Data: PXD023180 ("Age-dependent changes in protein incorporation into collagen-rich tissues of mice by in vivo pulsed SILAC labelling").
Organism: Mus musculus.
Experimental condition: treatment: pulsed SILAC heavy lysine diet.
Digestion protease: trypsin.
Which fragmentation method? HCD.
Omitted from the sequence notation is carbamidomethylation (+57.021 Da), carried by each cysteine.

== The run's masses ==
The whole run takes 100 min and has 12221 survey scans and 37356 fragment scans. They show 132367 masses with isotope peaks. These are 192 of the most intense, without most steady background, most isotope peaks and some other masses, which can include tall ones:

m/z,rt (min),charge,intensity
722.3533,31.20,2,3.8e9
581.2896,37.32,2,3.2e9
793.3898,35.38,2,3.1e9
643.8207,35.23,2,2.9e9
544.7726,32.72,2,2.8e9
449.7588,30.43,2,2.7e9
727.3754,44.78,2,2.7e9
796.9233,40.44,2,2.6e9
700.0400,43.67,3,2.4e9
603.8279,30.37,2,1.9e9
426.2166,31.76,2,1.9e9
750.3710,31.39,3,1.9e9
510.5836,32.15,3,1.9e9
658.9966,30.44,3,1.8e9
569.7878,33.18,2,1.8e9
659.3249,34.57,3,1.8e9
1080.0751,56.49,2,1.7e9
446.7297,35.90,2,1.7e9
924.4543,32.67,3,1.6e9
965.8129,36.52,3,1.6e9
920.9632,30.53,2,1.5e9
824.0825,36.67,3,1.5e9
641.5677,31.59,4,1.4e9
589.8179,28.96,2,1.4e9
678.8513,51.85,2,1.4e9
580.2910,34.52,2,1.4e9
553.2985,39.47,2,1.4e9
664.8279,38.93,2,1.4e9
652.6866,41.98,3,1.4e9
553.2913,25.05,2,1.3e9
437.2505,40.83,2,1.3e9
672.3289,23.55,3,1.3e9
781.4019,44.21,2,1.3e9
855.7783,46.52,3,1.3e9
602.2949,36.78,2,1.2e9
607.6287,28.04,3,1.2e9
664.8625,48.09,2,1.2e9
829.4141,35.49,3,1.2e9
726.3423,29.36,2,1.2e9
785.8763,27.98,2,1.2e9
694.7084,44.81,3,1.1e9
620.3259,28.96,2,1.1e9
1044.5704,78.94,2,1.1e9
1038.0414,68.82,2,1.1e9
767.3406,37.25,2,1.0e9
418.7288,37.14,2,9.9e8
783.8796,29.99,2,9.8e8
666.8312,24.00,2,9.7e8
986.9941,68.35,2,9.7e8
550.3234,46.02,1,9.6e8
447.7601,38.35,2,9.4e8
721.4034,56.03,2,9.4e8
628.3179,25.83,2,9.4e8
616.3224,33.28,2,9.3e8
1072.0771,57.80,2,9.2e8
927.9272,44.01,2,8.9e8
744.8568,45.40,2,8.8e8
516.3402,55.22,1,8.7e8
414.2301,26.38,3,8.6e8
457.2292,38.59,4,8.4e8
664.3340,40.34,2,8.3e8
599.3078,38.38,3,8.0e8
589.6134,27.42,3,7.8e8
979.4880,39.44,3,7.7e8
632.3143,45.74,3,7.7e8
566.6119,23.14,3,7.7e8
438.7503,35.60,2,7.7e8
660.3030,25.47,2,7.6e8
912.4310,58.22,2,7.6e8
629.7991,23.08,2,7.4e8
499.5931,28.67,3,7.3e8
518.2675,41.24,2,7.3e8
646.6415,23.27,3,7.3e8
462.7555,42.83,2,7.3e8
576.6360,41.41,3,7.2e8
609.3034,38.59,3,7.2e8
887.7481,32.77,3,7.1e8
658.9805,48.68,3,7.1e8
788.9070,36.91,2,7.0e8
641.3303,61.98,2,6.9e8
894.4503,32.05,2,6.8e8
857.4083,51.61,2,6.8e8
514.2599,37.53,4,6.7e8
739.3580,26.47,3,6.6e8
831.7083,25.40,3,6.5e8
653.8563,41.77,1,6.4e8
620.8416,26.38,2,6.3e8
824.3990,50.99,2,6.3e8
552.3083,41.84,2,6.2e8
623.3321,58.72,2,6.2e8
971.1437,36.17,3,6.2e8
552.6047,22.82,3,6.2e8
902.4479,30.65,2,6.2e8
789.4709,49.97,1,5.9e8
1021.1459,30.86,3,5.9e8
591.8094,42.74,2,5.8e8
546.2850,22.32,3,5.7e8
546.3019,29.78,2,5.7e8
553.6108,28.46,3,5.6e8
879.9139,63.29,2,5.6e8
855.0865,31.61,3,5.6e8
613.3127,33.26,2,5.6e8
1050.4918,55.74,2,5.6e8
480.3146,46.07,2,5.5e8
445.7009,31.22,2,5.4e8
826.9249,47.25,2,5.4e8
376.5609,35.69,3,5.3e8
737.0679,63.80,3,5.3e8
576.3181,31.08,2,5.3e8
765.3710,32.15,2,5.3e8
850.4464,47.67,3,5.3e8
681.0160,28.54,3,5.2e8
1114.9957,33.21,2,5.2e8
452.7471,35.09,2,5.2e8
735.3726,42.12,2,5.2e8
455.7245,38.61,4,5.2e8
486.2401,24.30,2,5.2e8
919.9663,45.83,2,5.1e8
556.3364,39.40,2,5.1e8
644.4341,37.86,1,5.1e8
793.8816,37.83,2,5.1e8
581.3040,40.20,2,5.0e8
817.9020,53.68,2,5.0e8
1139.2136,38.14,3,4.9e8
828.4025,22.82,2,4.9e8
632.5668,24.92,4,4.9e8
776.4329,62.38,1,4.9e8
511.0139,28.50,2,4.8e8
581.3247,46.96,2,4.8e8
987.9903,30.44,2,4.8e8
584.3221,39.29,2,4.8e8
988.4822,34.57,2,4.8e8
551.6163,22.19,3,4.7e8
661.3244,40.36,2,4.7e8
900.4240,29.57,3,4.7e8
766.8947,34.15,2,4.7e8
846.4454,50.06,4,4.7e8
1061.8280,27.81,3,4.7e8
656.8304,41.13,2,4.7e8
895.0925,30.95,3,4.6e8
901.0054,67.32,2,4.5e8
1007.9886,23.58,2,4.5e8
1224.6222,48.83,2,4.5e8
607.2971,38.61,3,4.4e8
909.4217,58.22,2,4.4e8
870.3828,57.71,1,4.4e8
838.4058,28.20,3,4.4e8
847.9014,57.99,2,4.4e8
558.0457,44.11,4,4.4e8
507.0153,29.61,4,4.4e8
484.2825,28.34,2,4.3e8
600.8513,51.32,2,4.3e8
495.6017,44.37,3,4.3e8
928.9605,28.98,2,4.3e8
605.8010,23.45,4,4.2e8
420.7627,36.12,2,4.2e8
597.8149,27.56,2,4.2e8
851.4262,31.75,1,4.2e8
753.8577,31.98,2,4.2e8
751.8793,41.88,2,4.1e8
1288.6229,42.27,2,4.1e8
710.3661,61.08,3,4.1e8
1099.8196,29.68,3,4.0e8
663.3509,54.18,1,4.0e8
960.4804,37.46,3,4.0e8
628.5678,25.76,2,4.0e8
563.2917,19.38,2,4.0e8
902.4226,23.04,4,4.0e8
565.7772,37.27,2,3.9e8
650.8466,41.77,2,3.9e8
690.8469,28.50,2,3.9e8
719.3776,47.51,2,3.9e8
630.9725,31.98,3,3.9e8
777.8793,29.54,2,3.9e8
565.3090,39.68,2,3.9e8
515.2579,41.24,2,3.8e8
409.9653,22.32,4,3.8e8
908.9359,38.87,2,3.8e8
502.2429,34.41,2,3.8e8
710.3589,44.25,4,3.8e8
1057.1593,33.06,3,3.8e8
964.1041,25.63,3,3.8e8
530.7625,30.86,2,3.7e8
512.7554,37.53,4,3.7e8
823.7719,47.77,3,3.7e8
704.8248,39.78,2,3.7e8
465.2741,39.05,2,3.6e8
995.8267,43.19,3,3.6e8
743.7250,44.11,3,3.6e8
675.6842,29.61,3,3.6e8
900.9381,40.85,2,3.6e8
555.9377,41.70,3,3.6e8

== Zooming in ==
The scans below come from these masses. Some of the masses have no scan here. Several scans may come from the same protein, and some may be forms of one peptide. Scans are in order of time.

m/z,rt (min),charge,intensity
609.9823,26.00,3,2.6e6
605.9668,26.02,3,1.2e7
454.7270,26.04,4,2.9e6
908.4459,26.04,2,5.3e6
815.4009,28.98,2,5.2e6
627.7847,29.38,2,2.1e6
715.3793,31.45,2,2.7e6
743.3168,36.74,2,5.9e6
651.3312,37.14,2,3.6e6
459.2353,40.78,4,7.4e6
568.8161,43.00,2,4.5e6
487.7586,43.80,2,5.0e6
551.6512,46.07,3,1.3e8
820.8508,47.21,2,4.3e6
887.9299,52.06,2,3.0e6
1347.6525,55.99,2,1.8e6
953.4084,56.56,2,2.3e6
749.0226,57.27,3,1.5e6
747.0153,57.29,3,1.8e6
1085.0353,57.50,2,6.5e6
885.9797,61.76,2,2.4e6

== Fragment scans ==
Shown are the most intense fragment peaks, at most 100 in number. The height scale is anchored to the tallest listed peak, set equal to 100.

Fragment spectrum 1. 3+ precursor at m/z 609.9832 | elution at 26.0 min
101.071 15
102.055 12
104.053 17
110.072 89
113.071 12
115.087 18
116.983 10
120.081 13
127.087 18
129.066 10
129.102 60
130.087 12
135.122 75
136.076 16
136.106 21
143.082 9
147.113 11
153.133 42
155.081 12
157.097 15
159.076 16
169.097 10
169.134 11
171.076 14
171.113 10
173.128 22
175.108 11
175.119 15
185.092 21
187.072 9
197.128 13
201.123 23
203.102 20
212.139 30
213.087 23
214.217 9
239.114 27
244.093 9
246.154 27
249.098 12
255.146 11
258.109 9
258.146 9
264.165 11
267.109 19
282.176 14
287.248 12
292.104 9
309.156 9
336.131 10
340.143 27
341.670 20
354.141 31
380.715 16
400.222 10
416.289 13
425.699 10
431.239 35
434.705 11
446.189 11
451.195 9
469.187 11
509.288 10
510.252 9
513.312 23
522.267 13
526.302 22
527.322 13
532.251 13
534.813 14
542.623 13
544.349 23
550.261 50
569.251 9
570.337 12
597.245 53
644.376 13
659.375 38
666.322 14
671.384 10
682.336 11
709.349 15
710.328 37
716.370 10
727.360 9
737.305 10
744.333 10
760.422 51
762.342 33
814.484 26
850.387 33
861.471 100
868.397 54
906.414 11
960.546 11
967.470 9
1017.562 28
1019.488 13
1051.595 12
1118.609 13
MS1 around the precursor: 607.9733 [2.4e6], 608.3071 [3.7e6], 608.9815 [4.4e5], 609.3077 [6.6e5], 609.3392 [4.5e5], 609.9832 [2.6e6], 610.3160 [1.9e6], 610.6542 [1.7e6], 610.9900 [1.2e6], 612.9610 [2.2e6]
Annotation:
153.133	y1
282.176	y2
416.289	y3
544.349	y4
659.375	y5
760.422	y6
380.715	y6++
861.471	y7
431.239	y7++
960.546	y8
1017.562	y9
509.288	y9++
1118.609	y10
542.623	y15+++
340.143	b3
469.187	b4
597.245	b6
710.328	b7
868.397	b9
434.705	b9++
967.470	b10
135.122	y1-H2O
136.106	y1-NH3
264.165	y2-H2O
527.322	y4-NH3
850.387	b9-H2O
425.699	b9-H2O++
569.251	a6
682.336	a7
129.066	internal GA
129.102	internal GV-CO
157.097	internal GV
159.076	internal TG
173.128	internal VT-CO
175.108	internal TT-CO
185.092	internal TT-H2O
187.072	internal EG
201.123	internal VT
203.102	internal TT
239.114	internal HE-CO
244.093	internal DQ
249.098	internal HE-H2O
258.109	internal EGA
258.146	internal TGV
267.109	internal HE
446.189	internal TTDQ
101.071	immonium Q
102.055	immonium E
104.053	immonium M
110.072	immonium H
Top hit: MAHEGALTGVTTDQK(+6)EK(+6)
Probability correct: 0.99

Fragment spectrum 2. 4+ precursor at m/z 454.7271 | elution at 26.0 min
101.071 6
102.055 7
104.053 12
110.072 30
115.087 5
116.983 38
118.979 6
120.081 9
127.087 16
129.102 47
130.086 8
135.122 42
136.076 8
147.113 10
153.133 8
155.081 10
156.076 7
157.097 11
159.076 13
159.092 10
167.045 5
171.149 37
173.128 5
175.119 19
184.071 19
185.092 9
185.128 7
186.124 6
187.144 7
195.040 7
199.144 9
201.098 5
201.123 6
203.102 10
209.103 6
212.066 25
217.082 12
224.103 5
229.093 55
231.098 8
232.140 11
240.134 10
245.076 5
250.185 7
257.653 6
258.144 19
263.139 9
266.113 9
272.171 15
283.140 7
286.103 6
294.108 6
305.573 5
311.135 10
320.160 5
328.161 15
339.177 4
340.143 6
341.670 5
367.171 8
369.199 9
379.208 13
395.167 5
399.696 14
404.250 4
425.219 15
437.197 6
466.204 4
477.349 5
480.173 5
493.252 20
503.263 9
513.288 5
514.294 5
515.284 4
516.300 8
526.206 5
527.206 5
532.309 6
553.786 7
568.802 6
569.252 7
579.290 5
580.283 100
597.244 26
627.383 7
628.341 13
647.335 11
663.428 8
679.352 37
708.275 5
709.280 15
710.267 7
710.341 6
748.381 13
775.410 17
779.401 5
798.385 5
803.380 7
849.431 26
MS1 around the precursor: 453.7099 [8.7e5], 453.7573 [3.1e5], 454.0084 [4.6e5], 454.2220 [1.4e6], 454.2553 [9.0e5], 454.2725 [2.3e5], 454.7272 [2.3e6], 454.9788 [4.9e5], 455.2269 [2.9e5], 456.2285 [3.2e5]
Relative to scan 1, the neutral mass is about 12.05 Da lighter. Shared peaks include that scan's b3 and b6. Moved by the same mass: that scan's y3 to 404.250, y4 to 532.309, y5 to 647.335, y6 to 748.381, y7 to 849.431.
Annotation:
147.113	y1
404.250	y3
532.309	y4
647.335	y5
748.381	y6
849.431	y7
425.219	y7++
503.263	y9++
553.786	y10++
340.143	b3
526.206	b5
597.244	b6
129.102	y1-H2O
130.086	y1-NH3
258.144	y2-H2O
514.294	y4-H2O
515.284	y4-NH3
257.653	y4-H2O++
569.252	a6
101.071	immonium Q
102.055	immonium E
104.053	immonium M
110.072	immonium H
Top hit: MAHEGALTGVTTDQKEK
Probability correct: 0.99

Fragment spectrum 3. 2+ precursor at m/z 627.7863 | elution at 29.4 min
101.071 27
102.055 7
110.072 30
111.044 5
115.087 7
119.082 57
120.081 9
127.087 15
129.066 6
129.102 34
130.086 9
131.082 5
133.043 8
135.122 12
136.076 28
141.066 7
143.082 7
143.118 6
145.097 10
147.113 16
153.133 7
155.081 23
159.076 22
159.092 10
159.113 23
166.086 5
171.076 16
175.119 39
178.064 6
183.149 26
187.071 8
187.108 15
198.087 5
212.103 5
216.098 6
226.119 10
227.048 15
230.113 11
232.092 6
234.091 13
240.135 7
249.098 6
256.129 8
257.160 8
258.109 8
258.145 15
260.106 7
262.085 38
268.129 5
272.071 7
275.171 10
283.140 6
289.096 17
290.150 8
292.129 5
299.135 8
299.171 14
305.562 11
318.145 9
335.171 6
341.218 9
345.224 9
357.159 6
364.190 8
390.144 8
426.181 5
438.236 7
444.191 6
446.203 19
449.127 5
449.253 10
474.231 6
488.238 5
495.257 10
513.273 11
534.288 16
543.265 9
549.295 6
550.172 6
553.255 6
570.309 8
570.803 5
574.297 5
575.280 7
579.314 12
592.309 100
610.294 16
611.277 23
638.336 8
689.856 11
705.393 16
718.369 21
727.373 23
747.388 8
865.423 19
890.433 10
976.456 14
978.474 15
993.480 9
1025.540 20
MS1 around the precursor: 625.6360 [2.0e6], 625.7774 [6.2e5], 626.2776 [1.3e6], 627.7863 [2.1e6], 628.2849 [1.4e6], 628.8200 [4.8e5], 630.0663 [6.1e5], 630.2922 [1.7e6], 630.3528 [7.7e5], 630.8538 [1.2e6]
Annotation:
147.113	y1
275.171	y2
438.236	y3
495.257	y4
592.309	y5
705.393	y6
865.423	y7
993.480	y8
262.085	b2
390.144	b3
550.172	b4
129.102	y1-H2O
130.086	y1-NH3
257.160	y2-H2O
258.145	y2-NH3
575.280	y5-NH3
976.456	y8-NH3
234.091	a2
318.145	internal PGY
446.203	internal PGYQ
449.127	internal CQC
101.071	immonium Q
133.043	immonium C(cam)
136.076	immonium Y
Top hit: TCQCLPGYQK
Probability correct: 0.99

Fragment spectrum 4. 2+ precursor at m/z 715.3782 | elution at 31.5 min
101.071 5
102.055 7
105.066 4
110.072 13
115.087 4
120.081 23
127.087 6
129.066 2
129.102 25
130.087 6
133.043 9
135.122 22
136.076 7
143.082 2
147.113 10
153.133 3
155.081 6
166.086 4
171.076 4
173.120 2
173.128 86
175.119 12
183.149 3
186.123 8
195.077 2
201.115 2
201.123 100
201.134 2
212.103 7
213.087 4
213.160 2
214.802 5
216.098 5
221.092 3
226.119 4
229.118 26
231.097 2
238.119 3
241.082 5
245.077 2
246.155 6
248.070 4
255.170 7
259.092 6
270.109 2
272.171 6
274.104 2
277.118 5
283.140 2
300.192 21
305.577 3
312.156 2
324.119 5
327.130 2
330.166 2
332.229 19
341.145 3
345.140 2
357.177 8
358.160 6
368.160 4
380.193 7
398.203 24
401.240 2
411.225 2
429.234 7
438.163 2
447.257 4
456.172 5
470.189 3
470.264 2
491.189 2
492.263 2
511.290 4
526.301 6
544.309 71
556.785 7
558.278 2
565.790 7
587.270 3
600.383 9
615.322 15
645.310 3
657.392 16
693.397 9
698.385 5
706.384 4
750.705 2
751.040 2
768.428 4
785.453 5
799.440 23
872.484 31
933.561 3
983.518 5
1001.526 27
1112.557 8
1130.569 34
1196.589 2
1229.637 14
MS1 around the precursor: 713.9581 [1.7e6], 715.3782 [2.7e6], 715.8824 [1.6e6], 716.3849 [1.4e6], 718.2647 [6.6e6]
Annotation:
147.113	y1
332.229	y3
447.257	y4
544.309	y5
657.392	y6
785.453	y7
872.484	y8
1001.526	y9
1130.569	y10
565.790	y10++
1229.637	y11
615.322	y11++
201.123	b2
300.192	b3
429.234	b4
558.278	b5
645.310	b6
129.102	y1-H2O
130.087	y1-NH3
526.301	y5-H2O
768.428	y7-NH3
492.263	y9-H2O++
1112.557	y10-H2O
556.785	y10-H2O++
411.225	b4-H2O
173.128	a2
401.240	a4
186.123	internal GK
213.087	internal PD
213.160	internal LV
216.098	internal SQ
229.118	internal VE
231.097	internal EE-CO
241.082	internal EE-H2O
259.092	internal EE
270.109	internal PDG
327.130	internal ESQ-H2O
345.140	internal ESQ
358.160	internal VEE
398.203	internal PDGK
101.071	immonium Q
102.055	immonium E
Top hit: SLVEESQLPDGKK
Probability correct: 0.99

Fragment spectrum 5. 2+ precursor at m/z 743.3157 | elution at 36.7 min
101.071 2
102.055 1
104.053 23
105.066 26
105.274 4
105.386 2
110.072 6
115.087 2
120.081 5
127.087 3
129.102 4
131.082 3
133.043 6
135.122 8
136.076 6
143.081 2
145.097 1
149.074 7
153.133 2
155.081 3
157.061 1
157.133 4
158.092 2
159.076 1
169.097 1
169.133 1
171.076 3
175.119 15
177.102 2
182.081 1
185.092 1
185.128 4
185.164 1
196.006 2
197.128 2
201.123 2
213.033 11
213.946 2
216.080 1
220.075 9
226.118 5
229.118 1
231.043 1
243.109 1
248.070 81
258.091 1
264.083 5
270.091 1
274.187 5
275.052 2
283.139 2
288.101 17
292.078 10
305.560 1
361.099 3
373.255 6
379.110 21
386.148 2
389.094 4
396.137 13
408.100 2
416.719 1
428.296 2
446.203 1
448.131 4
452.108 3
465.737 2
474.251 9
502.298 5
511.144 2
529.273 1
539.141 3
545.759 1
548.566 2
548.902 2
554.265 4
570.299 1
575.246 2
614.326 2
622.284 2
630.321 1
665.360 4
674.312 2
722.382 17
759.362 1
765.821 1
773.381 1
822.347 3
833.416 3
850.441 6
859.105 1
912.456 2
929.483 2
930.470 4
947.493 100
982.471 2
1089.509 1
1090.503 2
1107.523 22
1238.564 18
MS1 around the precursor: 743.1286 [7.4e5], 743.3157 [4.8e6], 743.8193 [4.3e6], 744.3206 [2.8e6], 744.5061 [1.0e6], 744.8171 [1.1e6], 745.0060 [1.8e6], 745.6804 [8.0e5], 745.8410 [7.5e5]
Annotation:
175.119	y1
274.187	y2
373.255	y3
502.298	y4
665.360	y5
722.382	y6
850.441	y7
947.493	y8
474.251	y8++
1107.523	y9
554.265	y9++
1238.564	y10
248.070	b2
379.110	b3
539.141	b4
158.092	y1-NH3
833.416	y7-NH3
416.719	y7-H2O++
929.483	y8-H2O
930.470	y8-NH3
465.737	y8-NH3++
1089.509	y9-H2O
1090.503	y9-NH3
361.099	b3-H2O
220.075	a2
511.144	a4
201.123	internal EV-CO
226.118	internal PQ
229.118	internal EV
258.091	internal CP
264.083	internal CM-CO
283.139	internal PQG
292.078	internal CM
386.148	internal CPQ
446.203	internal PQGY
452.108	internal CMC
575.246	internal PQGYE
674.312	internal PQGYEV
101.071	immonium Q
102.055	immonium E
104.053	immonium M
133.043	immonium C(cam)
136.076	immonium Y
Top hit: SCMCPQGYEVVR
Probability correct: 0.99

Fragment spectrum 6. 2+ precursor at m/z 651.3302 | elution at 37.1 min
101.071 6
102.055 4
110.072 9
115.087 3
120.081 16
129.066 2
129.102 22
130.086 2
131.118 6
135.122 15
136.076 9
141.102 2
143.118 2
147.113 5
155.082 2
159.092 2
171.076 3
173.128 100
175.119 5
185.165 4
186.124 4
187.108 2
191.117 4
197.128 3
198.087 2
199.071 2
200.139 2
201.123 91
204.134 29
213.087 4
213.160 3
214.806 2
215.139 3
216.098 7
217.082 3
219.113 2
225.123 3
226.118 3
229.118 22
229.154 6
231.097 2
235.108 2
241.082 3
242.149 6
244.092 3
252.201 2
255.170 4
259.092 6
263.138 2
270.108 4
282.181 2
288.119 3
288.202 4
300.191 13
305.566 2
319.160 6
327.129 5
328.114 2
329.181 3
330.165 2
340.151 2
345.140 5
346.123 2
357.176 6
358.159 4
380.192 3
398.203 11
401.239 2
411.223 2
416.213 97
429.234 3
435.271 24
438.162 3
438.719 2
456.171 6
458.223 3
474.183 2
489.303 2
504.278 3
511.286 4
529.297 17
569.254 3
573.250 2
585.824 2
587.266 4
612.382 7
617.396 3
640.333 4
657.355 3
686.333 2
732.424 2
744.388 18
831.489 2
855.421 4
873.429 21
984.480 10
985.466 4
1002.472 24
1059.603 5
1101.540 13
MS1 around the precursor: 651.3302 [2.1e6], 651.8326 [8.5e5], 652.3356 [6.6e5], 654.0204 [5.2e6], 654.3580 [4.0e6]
Against scan 4, this peptide measures about 128.10 Da lighter. The peaks in common include scan 4's b2, b3, b4 and y1. Moved by the same mass: that scan's y3 to 204.134 (y2 here), y4 to 319.160 (y3 here), y5 to 416.213 (y4 here), y6 to 529.297 (y5 here), y7 to 657.355 (y6 here).
Annotation:
147.113	y1
204.134	y2
319.160	y3
416.213	y4
529.297	y5
657.355	y6
329.181	y6++
744.388	y7
873.429	y8
1002.472	y9
1101.540	y10
201.123	b2
300.191	b3
429.234	b4
129.102	y1-H2O
130.086	y1-NH3
186.124	y2-H2O
187.108	y2-NH3
398.203	y4-H2O
511.286	y5-H2O
640.333	y6-NH3
855.421	y8-H2O
282.181	b3-H2O
411.223	b4-H2O
173.128	a2
401.239	a4
185.165	internal LV-CO
198.087	internal SQ-H2O
199.071	internal ES-H2O
213.087	internal PD
213.160	internal LV
216.098	internal SQ
217.082	internal ES
229.118	internal VE
231.097	internal EE-CO
241.082	internal EE-H2O
259.092	internal EE
270.108	internal PDG
327.129	internal ESQ-H2O
328.114	internal EES-H2O
340.151	internal VEE-H2O
345.140	internal ESQ
346.123	internal EES
358.159	internal VEE
458.223	internal ESQL
474.183	internal EESQ
101.071	immonium Q
102.055	immonium E
Top hit: SLVEESQLPDGK
Probability correct: 0.99
Probable co-eluting peptide: LQDLVDKLQTK (2+), giving b2 242.149, b3 357.176, y4 489.303, y5 617.396, y6 732.424, y7 831.489, y9 1059.603

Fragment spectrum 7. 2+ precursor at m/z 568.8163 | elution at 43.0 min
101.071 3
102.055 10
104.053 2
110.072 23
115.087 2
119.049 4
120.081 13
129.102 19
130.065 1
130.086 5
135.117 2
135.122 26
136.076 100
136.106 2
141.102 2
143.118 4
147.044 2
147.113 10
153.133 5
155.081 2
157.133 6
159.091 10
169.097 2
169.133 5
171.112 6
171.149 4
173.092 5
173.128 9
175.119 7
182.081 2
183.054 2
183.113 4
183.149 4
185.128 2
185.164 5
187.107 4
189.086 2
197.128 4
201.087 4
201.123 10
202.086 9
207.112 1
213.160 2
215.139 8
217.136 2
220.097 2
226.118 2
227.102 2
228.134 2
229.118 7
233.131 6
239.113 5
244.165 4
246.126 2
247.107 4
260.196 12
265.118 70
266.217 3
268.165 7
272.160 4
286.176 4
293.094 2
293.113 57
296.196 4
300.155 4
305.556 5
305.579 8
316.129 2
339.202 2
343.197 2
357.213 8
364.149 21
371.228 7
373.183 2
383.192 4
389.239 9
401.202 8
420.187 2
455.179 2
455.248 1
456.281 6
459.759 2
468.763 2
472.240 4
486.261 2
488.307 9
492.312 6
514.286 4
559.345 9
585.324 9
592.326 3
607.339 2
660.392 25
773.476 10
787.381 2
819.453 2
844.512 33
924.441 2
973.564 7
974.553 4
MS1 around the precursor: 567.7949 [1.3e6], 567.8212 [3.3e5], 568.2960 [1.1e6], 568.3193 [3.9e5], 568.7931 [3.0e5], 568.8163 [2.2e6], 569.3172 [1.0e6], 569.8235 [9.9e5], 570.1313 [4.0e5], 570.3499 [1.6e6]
Annotation:
147.113	y1
260.196	y2
389.239	y3
488.307	y4
559.345	y5
660.392	y6
773.476	y7
844.512	y8
973.564	y9
293.113	b2
364.149	b3
129.102	y1-H2O
130.086	y1-NH3
371.228	y3-H2O
265.118	a2
143.118	internal AV-CO
155.081	internal TA-H2O
157.133	internal AI-CO
171.112	internal AV
173.092	internal TA
185.128	internal AI
197.128	internal IT-H2O
201.087	internal EA
201.123	internal VE-CO
215.139	internal IT
229.118	internal VE
268.165	internal AIT-H2O
272.160	internal TAV
286.176	internal AIT
300.155	internal AVE
357.213	internal AITA
401.202	internal TAVE
102.055	immonium E
136.076	immonium Y
Top hit: YEAITAVELK
Probability correct: 0.99

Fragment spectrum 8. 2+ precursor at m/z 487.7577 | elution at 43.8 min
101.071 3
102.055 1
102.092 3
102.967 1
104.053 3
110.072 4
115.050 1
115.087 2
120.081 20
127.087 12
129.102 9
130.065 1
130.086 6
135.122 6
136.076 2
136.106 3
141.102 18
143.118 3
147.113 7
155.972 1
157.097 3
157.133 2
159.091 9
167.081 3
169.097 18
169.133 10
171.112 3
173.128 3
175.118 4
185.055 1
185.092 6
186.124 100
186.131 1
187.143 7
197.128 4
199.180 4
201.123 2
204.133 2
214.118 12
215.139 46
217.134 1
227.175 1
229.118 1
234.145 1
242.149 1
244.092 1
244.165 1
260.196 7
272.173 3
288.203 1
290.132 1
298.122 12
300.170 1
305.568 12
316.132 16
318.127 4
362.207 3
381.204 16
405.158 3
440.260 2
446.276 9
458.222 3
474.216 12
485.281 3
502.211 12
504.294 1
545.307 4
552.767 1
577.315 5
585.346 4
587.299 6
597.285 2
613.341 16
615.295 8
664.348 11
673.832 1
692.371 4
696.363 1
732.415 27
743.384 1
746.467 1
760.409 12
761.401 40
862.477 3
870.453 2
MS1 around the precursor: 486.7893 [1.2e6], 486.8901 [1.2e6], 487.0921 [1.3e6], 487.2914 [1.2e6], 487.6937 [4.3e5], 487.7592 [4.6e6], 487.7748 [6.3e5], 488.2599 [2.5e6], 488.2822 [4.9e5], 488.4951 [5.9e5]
Annotation:
147.113	y1
260.196	y2
446.276	y3
577.315	y4
664.348	y5
761.401	y6
381.204	y6++
214.118	b2
129.102	y1-H2O
130.086	y1-NH3
743.384	y6-H2O
186.124	a2
298.122	internal PSM-H2O
316.132	internal PSM
405.158	internal SMW
502.211	internal PSMW
615.295	internal PSMWL
104.053	immonium M
159.091	immonium W
Top hit: NVPSMWLK
Probability correct: 0.99

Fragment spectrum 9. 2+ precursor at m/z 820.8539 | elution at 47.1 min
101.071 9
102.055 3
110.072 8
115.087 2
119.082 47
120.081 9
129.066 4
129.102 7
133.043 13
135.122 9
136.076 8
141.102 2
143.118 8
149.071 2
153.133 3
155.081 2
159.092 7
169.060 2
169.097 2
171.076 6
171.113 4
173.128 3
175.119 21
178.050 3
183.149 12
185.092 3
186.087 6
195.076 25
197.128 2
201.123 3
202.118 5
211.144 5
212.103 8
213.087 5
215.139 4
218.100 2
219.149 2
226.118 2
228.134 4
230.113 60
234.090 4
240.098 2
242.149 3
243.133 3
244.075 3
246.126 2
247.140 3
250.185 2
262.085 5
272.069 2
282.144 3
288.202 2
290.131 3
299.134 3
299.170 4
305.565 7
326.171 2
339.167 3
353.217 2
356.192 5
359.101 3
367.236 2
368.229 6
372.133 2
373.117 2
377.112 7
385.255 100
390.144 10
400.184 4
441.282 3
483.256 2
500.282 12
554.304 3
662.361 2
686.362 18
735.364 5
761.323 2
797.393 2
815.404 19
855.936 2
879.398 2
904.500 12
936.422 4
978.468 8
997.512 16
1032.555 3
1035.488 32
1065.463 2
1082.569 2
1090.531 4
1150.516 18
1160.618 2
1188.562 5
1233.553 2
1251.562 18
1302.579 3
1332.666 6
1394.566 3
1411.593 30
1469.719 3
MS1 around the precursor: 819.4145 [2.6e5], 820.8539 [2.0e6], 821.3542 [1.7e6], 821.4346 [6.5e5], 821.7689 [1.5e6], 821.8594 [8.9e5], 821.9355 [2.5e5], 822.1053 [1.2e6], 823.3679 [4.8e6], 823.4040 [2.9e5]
Annotation:
175.119	y1
288.202	y2
385.255	y3
500.282	y4
686.362	y5
815.404	y6
978.468	y7
1035.488	y8
1150.516	y9
1251.562	y10
1411.593	y11
230.113	b2
390.144	b3
368.229	y3-NH3
483.256	y4-NH3
797.393	y6-H2O
1233.553	y10-H2O
1394.566	y11-NH3
761.323	y12-H2O++
212.103	b2-H2O
213.087	b2-NH3
372.133	b3-H2O
373.117	b3-NH3
202.118	a2
183.149	internal PI-CO
211.144	internal PI
234.090	internal CT-CO
244.075	internal CT-H2O
262.085	internal CT
326.171	internal DPI
359.101	internal CTD-H2O
377.112	internal CTD
101.071	immonium Q
102.055	immonium E
133.043	immonium C(cam)
136.076	immonium Y
159.092	immonium W
Top hit: TQCTDGYEWDPIR
Probability correct: 0.99

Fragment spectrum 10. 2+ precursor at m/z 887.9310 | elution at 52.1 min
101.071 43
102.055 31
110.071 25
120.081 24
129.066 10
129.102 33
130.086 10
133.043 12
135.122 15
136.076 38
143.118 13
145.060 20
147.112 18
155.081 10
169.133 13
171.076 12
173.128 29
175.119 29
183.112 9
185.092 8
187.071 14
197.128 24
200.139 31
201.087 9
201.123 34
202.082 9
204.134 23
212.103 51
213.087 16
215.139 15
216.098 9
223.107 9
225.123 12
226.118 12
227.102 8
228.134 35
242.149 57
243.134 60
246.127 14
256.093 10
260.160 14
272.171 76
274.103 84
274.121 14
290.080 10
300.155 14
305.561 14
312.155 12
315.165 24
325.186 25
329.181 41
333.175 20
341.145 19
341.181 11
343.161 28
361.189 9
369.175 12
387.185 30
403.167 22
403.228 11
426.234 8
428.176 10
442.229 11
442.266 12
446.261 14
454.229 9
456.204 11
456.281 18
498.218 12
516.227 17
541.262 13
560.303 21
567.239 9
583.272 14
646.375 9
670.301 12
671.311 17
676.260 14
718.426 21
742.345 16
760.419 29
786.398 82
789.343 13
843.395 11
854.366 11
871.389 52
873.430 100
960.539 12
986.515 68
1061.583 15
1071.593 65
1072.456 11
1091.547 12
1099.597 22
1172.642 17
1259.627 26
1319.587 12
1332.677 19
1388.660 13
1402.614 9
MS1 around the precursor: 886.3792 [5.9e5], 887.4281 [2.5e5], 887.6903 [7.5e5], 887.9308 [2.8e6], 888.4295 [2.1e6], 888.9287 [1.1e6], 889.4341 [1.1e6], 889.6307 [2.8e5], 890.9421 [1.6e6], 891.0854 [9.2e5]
Annotation:
147.112	y1
204.134	y2
333.175	y3
446.261	y4
560.303	y5
786.398	y7
873.430	y8
986.515	y9
1099.597	y10
1259.627	y11
1388.660	y12
145.060	b2
274.103	b3
387.185	b4
516.227	b5
676.260	b6
789.343	b7
129.102	y1-H2O
130.086	y1-NH3
315.165	y3-H2O
256.093	b3-H2O
369.175	b4-H2O
498.218	b5-H2O
300.155	internal GEL
341.145	internal PEN
403.167	internal LEC
428.176	internal SPEN
454.229	internal PENI
583.272	internal PENIE
102.055	immonium E
133.043	immonium C(cam)
Top hit: SGELECIISPENIEGK
Probability correct: 0.99

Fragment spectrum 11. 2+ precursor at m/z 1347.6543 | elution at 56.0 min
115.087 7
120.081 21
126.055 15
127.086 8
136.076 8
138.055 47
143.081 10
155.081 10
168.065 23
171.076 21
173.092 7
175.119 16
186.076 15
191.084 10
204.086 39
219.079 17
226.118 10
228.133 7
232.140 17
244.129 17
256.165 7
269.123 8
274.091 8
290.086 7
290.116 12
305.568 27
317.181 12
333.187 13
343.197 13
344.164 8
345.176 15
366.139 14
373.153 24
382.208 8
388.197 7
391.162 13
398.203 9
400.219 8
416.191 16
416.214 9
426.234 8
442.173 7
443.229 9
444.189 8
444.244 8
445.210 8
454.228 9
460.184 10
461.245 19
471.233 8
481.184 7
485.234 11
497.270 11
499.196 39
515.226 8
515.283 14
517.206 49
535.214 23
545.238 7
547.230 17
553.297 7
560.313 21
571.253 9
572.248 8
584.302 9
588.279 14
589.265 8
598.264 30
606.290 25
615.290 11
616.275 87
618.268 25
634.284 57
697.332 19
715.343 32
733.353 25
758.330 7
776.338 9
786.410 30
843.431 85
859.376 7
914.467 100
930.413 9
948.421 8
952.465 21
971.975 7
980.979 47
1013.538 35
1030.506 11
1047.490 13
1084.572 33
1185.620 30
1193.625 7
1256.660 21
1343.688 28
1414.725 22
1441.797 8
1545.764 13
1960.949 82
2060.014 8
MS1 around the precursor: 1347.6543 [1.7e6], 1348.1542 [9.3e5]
Annotation:
175.119	y1
232.140	y2
333.187	y3
461.245	y4
560.313	y5
786.410	y7
843.431	y8
914.467	y9
1013.538	y10
1084.572	y11
1185.620	y12
1256.660	y13
1343.688	y14
1414.725	y15
1545.764	y16
1960.949	y21
980.979	y21++
2060.014	y22
1030.506	y22++
219.079	b2
290.116	b3
391.162	b4
535.214	b6
634.284	b7
733.353	b8
971.975	y21-H2O++
373.153	b4-H2O
460.184	b5-H2O
517.206	b6-H2O
616.275	b7-H2O
715.343	b8-H2O
191.084	a2
606.290	a7
127.086	internal PG-CO
155.081	internal PG
173.092	internal AT
226.118	internal AGP
228.133	internal VQ
244.129	internal SGV
256.165	internal GVV
269.123	internal PGGG
343.197	internal SGVV
345.176	internal TSGV
416.191	internal PGGGF
454.228	internal PEVQ
547.230	internal PGGGFM
120.081	immonium F
Top hit: SMATSGVVPGGGFMASATAVAGPEVQTGR with an M+1 precursor
Probability correct: 0.99

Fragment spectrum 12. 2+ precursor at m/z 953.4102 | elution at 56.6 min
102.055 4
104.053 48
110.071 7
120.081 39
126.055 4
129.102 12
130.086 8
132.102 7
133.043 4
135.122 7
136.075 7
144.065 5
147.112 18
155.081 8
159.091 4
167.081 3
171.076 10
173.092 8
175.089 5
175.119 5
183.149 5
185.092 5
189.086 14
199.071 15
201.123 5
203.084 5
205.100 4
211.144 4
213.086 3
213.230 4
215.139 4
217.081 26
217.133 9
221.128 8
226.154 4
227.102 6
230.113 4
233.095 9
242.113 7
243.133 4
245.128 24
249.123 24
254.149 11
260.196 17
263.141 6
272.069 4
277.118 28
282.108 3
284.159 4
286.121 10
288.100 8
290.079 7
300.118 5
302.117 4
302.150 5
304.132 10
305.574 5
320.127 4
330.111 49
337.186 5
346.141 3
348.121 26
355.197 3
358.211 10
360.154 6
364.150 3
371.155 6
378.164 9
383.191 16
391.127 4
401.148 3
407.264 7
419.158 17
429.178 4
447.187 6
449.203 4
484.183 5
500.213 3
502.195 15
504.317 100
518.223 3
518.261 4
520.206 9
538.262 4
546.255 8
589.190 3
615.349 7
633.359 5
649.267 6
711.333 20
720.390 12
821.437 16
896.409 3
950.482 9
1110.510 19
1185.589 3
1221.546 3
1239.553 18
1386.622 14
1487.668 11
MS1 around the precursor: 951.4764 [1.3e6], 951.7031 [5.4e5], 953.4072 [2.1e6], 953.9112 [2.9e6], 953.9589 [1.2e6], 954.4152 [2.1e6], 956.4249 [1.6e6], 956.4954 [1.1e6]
Annotation:
147.112	y1
260.196	y2
407.264	y3
504.317	y4
633.359	y5
720.390	y6
821.437	y7
950.482	y8
1110.510	y9
1239.553	y10
1386.622	y11
1487.668	y12
217.081	b2
348.121	b3
419.158	b4
520.206	b5
129.102	y1-H2O
130.086	y1-NH3
615.349	y5-H2O
1221.546	y10-H2O
199.071	b2-H2O
330.111	b3-H2O
401.148	b4-H2O
502.195	b5-H2O
649.267	b6-H2O
189.086	a2
320.127	a3
155.081	internal AT-H2O
173.092	internal AT
175.089	internal MA-CO
203.084	internal MA
205.100	internal TM-CO
217.133	internal PF-CO
221.128	internal TF-CO
227.102	internal EP
233.095	internal TM
245.128	internal PF
249.123	internal TF
272.069	internal EC-H2O
277.118	internal FE
286.121	internal TMA-H2O
290.079	internal EC
304.132	internal TMA
358.211	internal PFI
360.154	internal TFE-H2O
378.164	internal TFE
391.127	internal CET
449.203	internal ATFE
102.055	immonium E
104.053	immonium M
120.081	immonium F
133.043	immonium C(cam)
Top hit: DTMATFECETSEPFIK
Probability correct: 0.90

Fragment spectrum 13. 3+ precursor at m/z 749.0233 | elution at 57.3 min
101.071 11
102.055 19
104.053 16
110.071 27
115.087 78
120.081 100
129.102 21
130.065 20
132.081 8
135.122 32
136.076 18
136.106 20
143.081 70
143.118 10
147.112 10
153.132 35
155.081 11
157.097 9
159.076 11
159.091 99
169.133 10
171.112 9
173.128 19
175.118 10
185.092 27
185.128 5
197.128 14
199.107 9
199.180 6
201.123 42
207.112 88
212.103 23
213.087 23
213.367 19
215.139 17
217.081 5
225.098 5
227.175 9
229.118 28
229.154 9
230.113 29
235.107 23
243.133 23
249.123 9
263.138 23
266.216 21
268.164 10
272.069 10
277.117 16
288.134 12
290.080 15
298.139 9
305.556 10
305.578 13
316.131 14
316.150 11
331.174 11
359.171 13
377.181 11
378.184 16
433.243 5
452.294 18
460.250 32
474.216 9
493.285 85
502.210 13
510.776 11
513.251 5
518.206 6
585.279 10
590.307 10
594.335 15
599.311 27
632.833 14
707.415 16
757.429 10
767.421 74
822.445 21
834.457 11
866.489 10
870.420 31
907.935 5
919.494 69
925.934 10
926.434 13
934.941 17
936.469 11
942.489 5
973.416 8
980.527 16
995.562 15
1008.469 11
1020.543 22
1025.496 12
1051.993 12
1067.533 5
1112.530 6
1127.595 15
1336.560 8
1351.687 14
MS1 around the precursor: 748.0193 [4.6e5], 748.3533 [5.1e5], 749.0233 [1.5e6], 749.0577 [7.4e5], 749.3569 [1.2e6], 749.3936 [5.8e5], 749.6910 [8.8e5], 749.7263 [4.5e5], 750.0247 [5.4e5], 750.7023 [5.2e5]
Annotation:
153.132	y1
266.216	y2
452.294	y3
767.421	y6
866.489	y7
980.527	y8
1127.595	y9
632.833	y10++
1351.687	y11
870.420	y14++
934.941	y15++
1008.469	y16++
1051.993	y17++
143.081	b2
230.113	b3
377.181	b4
135.122	y1-H2O
136.106	y1-NH3
925.934	y15-H2O++
926.434	y15-NH3++
212.103	b3-H2O
359.171	b4-H2O
115.087	a2
298.139	internal EVS-H2O
316.131	internal PSM
316.150	internal EVS
502.210	internal PSMW
102.055	immonium E
104.053	immonium M
110.071	immonium H
120.081	immonium F
159.091	immonium W
Top hit: AASFECEVSHFNVPSMWLK(+6)
Probability correct: 0.99

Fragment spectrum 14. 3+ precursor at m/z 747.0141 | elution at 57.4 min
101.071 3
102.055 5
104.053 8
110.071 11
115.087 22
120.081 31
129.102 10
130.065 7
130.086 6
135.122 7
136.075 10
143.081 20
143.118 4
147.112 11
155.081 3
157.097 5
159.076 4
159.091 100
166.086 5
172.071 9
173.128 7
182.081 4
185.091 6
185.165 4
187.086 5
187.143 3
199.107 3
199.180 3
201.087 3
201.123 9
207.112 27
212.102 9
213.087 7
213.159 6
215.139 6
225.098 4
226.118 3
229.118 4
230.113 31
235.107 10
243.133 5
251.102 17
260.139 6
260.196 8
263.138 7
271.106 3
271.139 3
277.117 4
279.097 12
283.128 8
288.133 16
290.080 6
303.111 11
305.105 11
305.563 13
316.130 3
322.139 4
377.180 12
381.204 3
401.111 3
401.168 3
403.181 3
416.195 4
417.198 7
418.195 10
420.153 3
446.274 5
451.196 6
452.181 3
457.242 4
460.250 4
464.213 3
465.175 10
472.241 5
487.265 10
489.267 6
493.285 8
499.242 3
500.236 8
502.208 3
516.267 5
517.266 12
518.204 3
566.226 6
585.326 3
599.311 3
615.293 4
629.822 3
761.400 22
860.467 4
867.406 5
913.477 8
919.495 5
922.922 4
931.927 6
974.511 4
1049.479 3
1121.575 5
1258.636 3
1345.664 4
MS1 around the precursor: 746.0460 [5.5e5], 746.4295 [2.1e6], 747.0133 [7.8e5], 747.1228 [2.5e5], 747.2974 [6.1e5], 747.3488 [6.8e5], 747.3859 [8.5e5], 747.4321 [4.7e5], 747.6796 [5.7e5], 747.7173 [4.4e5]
Relative to scan 13, the neutral mass is about 6.03 Da lighter. The peaks in common include that scan's b2, b3 and b4. Moved by the same mass: scan 13's y2 to 260.196, y3 to 446.274, y6 to 761.400, y7 to 860.467, y8 to 974.511.
Annotation:
147.112	y1
260.196	y2
446.274	y3
761.400	y6
381.204	y6++
860.467	y7
974.511	y8
1121.575	y9
1258.636	y10
629.822	y10++
1345.664	y11
867.406	y14++
931.927	y15++
143.081	b2
230.113	b3
377.180	b4
129.102	y1-H2O
130.086	y1-NH3
922.922	y15-H2O++
212.102	b3-H2O
115.087	a2
157.097	internal PS-CO
159.076	internal AS
185.091	internal PS
201.123	internal EV-CO
207.112	internal SF-CO
225.098	internal SH
229.118	internal EV
235.107	internal SF
277.117	internal FE
290.080	internal EC
316.130	internal PSM
502.208	internal PSMW
615.293	internal PSMWL
102.055	immonium E
104.053	immonium M
110.071	immonium H
120.081	immonium F
159.091	immonium W
Top hit: AASFECEVSHFNVPSMWLK
Probability correct: 0.99

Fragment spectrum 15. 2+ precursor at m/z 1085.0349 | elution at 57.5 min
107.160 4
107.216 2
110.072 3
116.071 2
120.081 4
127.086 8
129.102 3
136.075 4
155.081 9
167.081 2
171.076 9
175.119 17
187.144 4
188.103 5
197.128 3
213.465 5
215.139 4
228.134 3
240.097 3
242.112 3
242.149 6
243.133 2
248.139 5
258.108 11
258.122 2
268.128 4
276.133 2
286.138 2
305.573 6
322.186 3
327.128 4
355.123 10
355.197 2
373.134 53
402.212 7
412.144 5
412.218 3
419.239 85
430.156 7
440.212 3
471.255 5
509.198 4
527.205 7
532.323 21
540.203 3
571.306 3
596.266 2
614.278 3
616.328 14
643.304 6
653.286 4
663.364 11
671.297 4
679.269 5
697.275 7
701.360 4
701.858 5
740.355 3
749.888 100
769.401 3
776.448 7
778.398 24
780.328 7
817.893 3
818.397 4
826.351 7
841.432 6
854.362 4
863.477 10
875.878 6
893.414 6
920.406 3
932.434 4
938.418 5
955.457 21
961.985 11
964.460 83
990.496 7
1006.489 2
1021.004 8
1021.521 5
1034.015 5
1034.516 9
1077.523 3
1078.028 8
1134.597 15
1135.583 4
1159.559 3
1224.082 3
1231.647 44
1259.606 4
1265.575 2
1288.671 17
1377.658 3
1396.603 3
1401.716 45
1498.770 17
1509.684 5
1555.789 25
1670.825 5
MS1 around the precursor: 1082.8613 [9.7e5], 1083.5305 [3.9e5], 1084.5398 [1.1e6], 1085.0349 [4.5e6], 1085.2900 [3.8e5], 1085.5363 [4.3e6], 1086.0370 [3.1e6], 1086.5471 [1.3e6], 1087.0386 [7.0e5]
Annotation:
175.119	y1
322.186	y2
419.239	y3
532.323	y4
663.364	y5
776.448	y6
863.477	y7
1134.597	y10
1231.647	y11
616.328	y11++
1288.671	y12
1401.716	y13
701.360	y13++
1498.770	y14
749.888	y14++
1555.789	y15
778.398	y15++
1670.825	y16
964.460	y19++
1021.004	y20++
242.149	b3
355.197	b4
412.218	b5
614.278	b7
671.297	b8
938.418	b11
402.212	y3-NH3
955.457	y19-H2O++
596.266	b7-H2O
653.286	b8-H2O
920.406	b11-H2O
643.304	a8
127.086	internal GP-CO
155.081	internal GP
171.076	internal P(ox)G
240.097	internal P(ox)GS-H2O
258.108	internal P(ox)GS
268.128	internal GPP(ox)
373.134	internal P(ox)GSD
430.156	internal P(ox)GSDG
527.205	internal P(ox)GSDGP
120.081	immonium F
701.858	y13++ M+1
Top hit: AGLP(ox)GSDGPP(ox)GPP(ox)GTSLMLPFR
Probability correct: 0.75

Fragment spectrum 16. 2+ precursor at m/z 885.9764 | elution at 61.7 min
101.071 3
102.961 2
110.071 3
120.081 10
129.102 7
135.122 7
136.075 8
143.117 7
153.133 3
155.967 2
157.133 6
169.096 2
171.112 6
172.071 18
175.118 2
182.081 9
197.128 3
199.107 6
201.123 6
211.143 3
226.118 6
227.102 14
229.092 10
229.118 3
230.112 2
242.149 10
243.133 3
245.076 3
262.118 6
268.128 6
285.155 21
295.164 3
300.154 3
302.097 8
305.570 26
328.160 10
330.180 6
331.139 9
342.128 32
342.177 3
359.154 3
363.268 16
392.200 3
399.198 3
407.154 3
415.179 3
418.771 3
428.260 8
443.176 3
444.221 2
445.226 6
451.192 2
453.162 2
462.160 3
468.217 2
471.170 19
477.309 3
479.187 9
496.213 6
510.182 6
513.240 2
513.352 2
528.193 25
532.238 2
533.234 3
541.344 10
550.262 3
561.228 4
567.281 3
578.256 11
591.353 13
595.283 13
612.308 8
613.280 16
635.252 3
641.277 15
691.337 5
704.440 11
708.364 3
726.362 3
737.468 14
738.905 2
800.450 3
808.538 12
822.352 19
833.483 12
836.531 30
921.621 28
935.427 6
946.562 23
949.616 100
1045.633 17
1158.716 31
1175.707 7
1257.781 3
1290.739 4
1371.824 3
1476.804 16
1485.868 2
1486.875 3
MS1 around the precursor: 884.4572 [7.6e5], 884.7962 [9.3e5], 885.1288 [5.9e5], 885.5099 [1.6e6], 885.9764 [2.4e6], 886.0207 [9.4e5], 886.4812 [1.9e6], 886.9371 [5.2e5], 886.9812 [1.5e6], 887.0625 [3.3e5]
Annotation:
182.081	y1
295.164	y2
822.352	y7
935.427	y8
428.260	b4
541.344	b5
737.468	b7
836.531	b8
418.771	b8++
949.616	b9
1175.707	b11
1290.739	b12
1476.804	b14
738.905	b14++
513.352	a5
808.538	a8
921.621	a9
300.154	internal EGI
302.097	internal DEG
342.128	internal PED
415.179	internal DEGI
471.170	internal PEDE
528.193	internal PEDEG
641.277	internal PEDEGI
136.075	immonium Y
Top hit: ASLRIPVVLPEDEGIY
Probability correct: 0.90

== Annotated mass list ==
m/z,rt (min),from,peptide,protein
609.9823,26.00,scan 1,MAHEGALTGVTTDQK(+6)EK(+6),Ttn
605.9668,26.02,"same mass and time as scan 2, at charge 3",MAHEGALTGVTTDQKEK,Ttn
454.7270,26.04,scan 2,MAHEGALTGVTTDQKEK,Ttn
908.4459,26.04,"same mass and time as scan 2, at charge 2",MAHEGALTGVTTDQKEK,Ttn
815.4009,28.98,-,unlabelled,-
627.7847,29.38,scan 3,TCQCLPGYQK,Efemp1
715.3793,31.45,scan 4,SLVEESQLPDGKK,Ttn
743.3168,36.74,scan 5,SCMCPQGYEVVR,Efemp1
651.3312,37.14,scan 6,SLVEESQLPDGK,Ttn
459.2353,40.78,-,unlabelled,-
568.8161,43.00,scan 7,YEAITAVELK,Ttn
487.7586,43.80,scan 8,NVPSMWLK,Ttn
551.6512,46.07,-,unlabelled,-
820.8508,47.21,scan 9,TQCTDGYEWDPIR,Efemp1
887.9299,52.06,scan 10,SGELECIISPENIEGK,Ttn
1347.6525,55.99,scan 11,SMATSGVVPGGGFMASATAVAGPEVQTGR with an M+1 precursor,Efemp1
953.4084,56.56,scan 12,DTMATFECETSEPFIK,Ttn
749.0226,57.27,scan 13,AASFECEVSHFNVPSMWLK(+6),Ttn
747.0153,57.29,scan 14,AASFECEVSHFNVPSMWLK,Ttn
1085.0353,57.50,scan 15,AGLP(ox)GSDGPP(ox)GPP(ox)GTSLMLPFR (uncertain),"Col11a2, if the peptide is right"
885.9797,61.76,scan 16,ASLRIPVVLPEDEGIY,Ttn

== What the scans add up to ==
- Scans 1, 2, 4, 6, 7, 8, 10, 12, 13, 14 and 16: 9 peptides of Titin (Ttn, A2ASS6). These scans cover residues 1349-1364, 1805-1817, 1828-1844, 2016-2025, 2195-2210, 2289-2304 and 2904-2922 of its 35213 residues.
- Scans 3, 5, 9 and 11: 4 peptides of EGF-containing fibulin-like extracellular matrix protein 1 (Efemp1, Q8BPB5). These scans cover residues 27-39, 106-134, 198-207 and 317-328 of its 493 residues.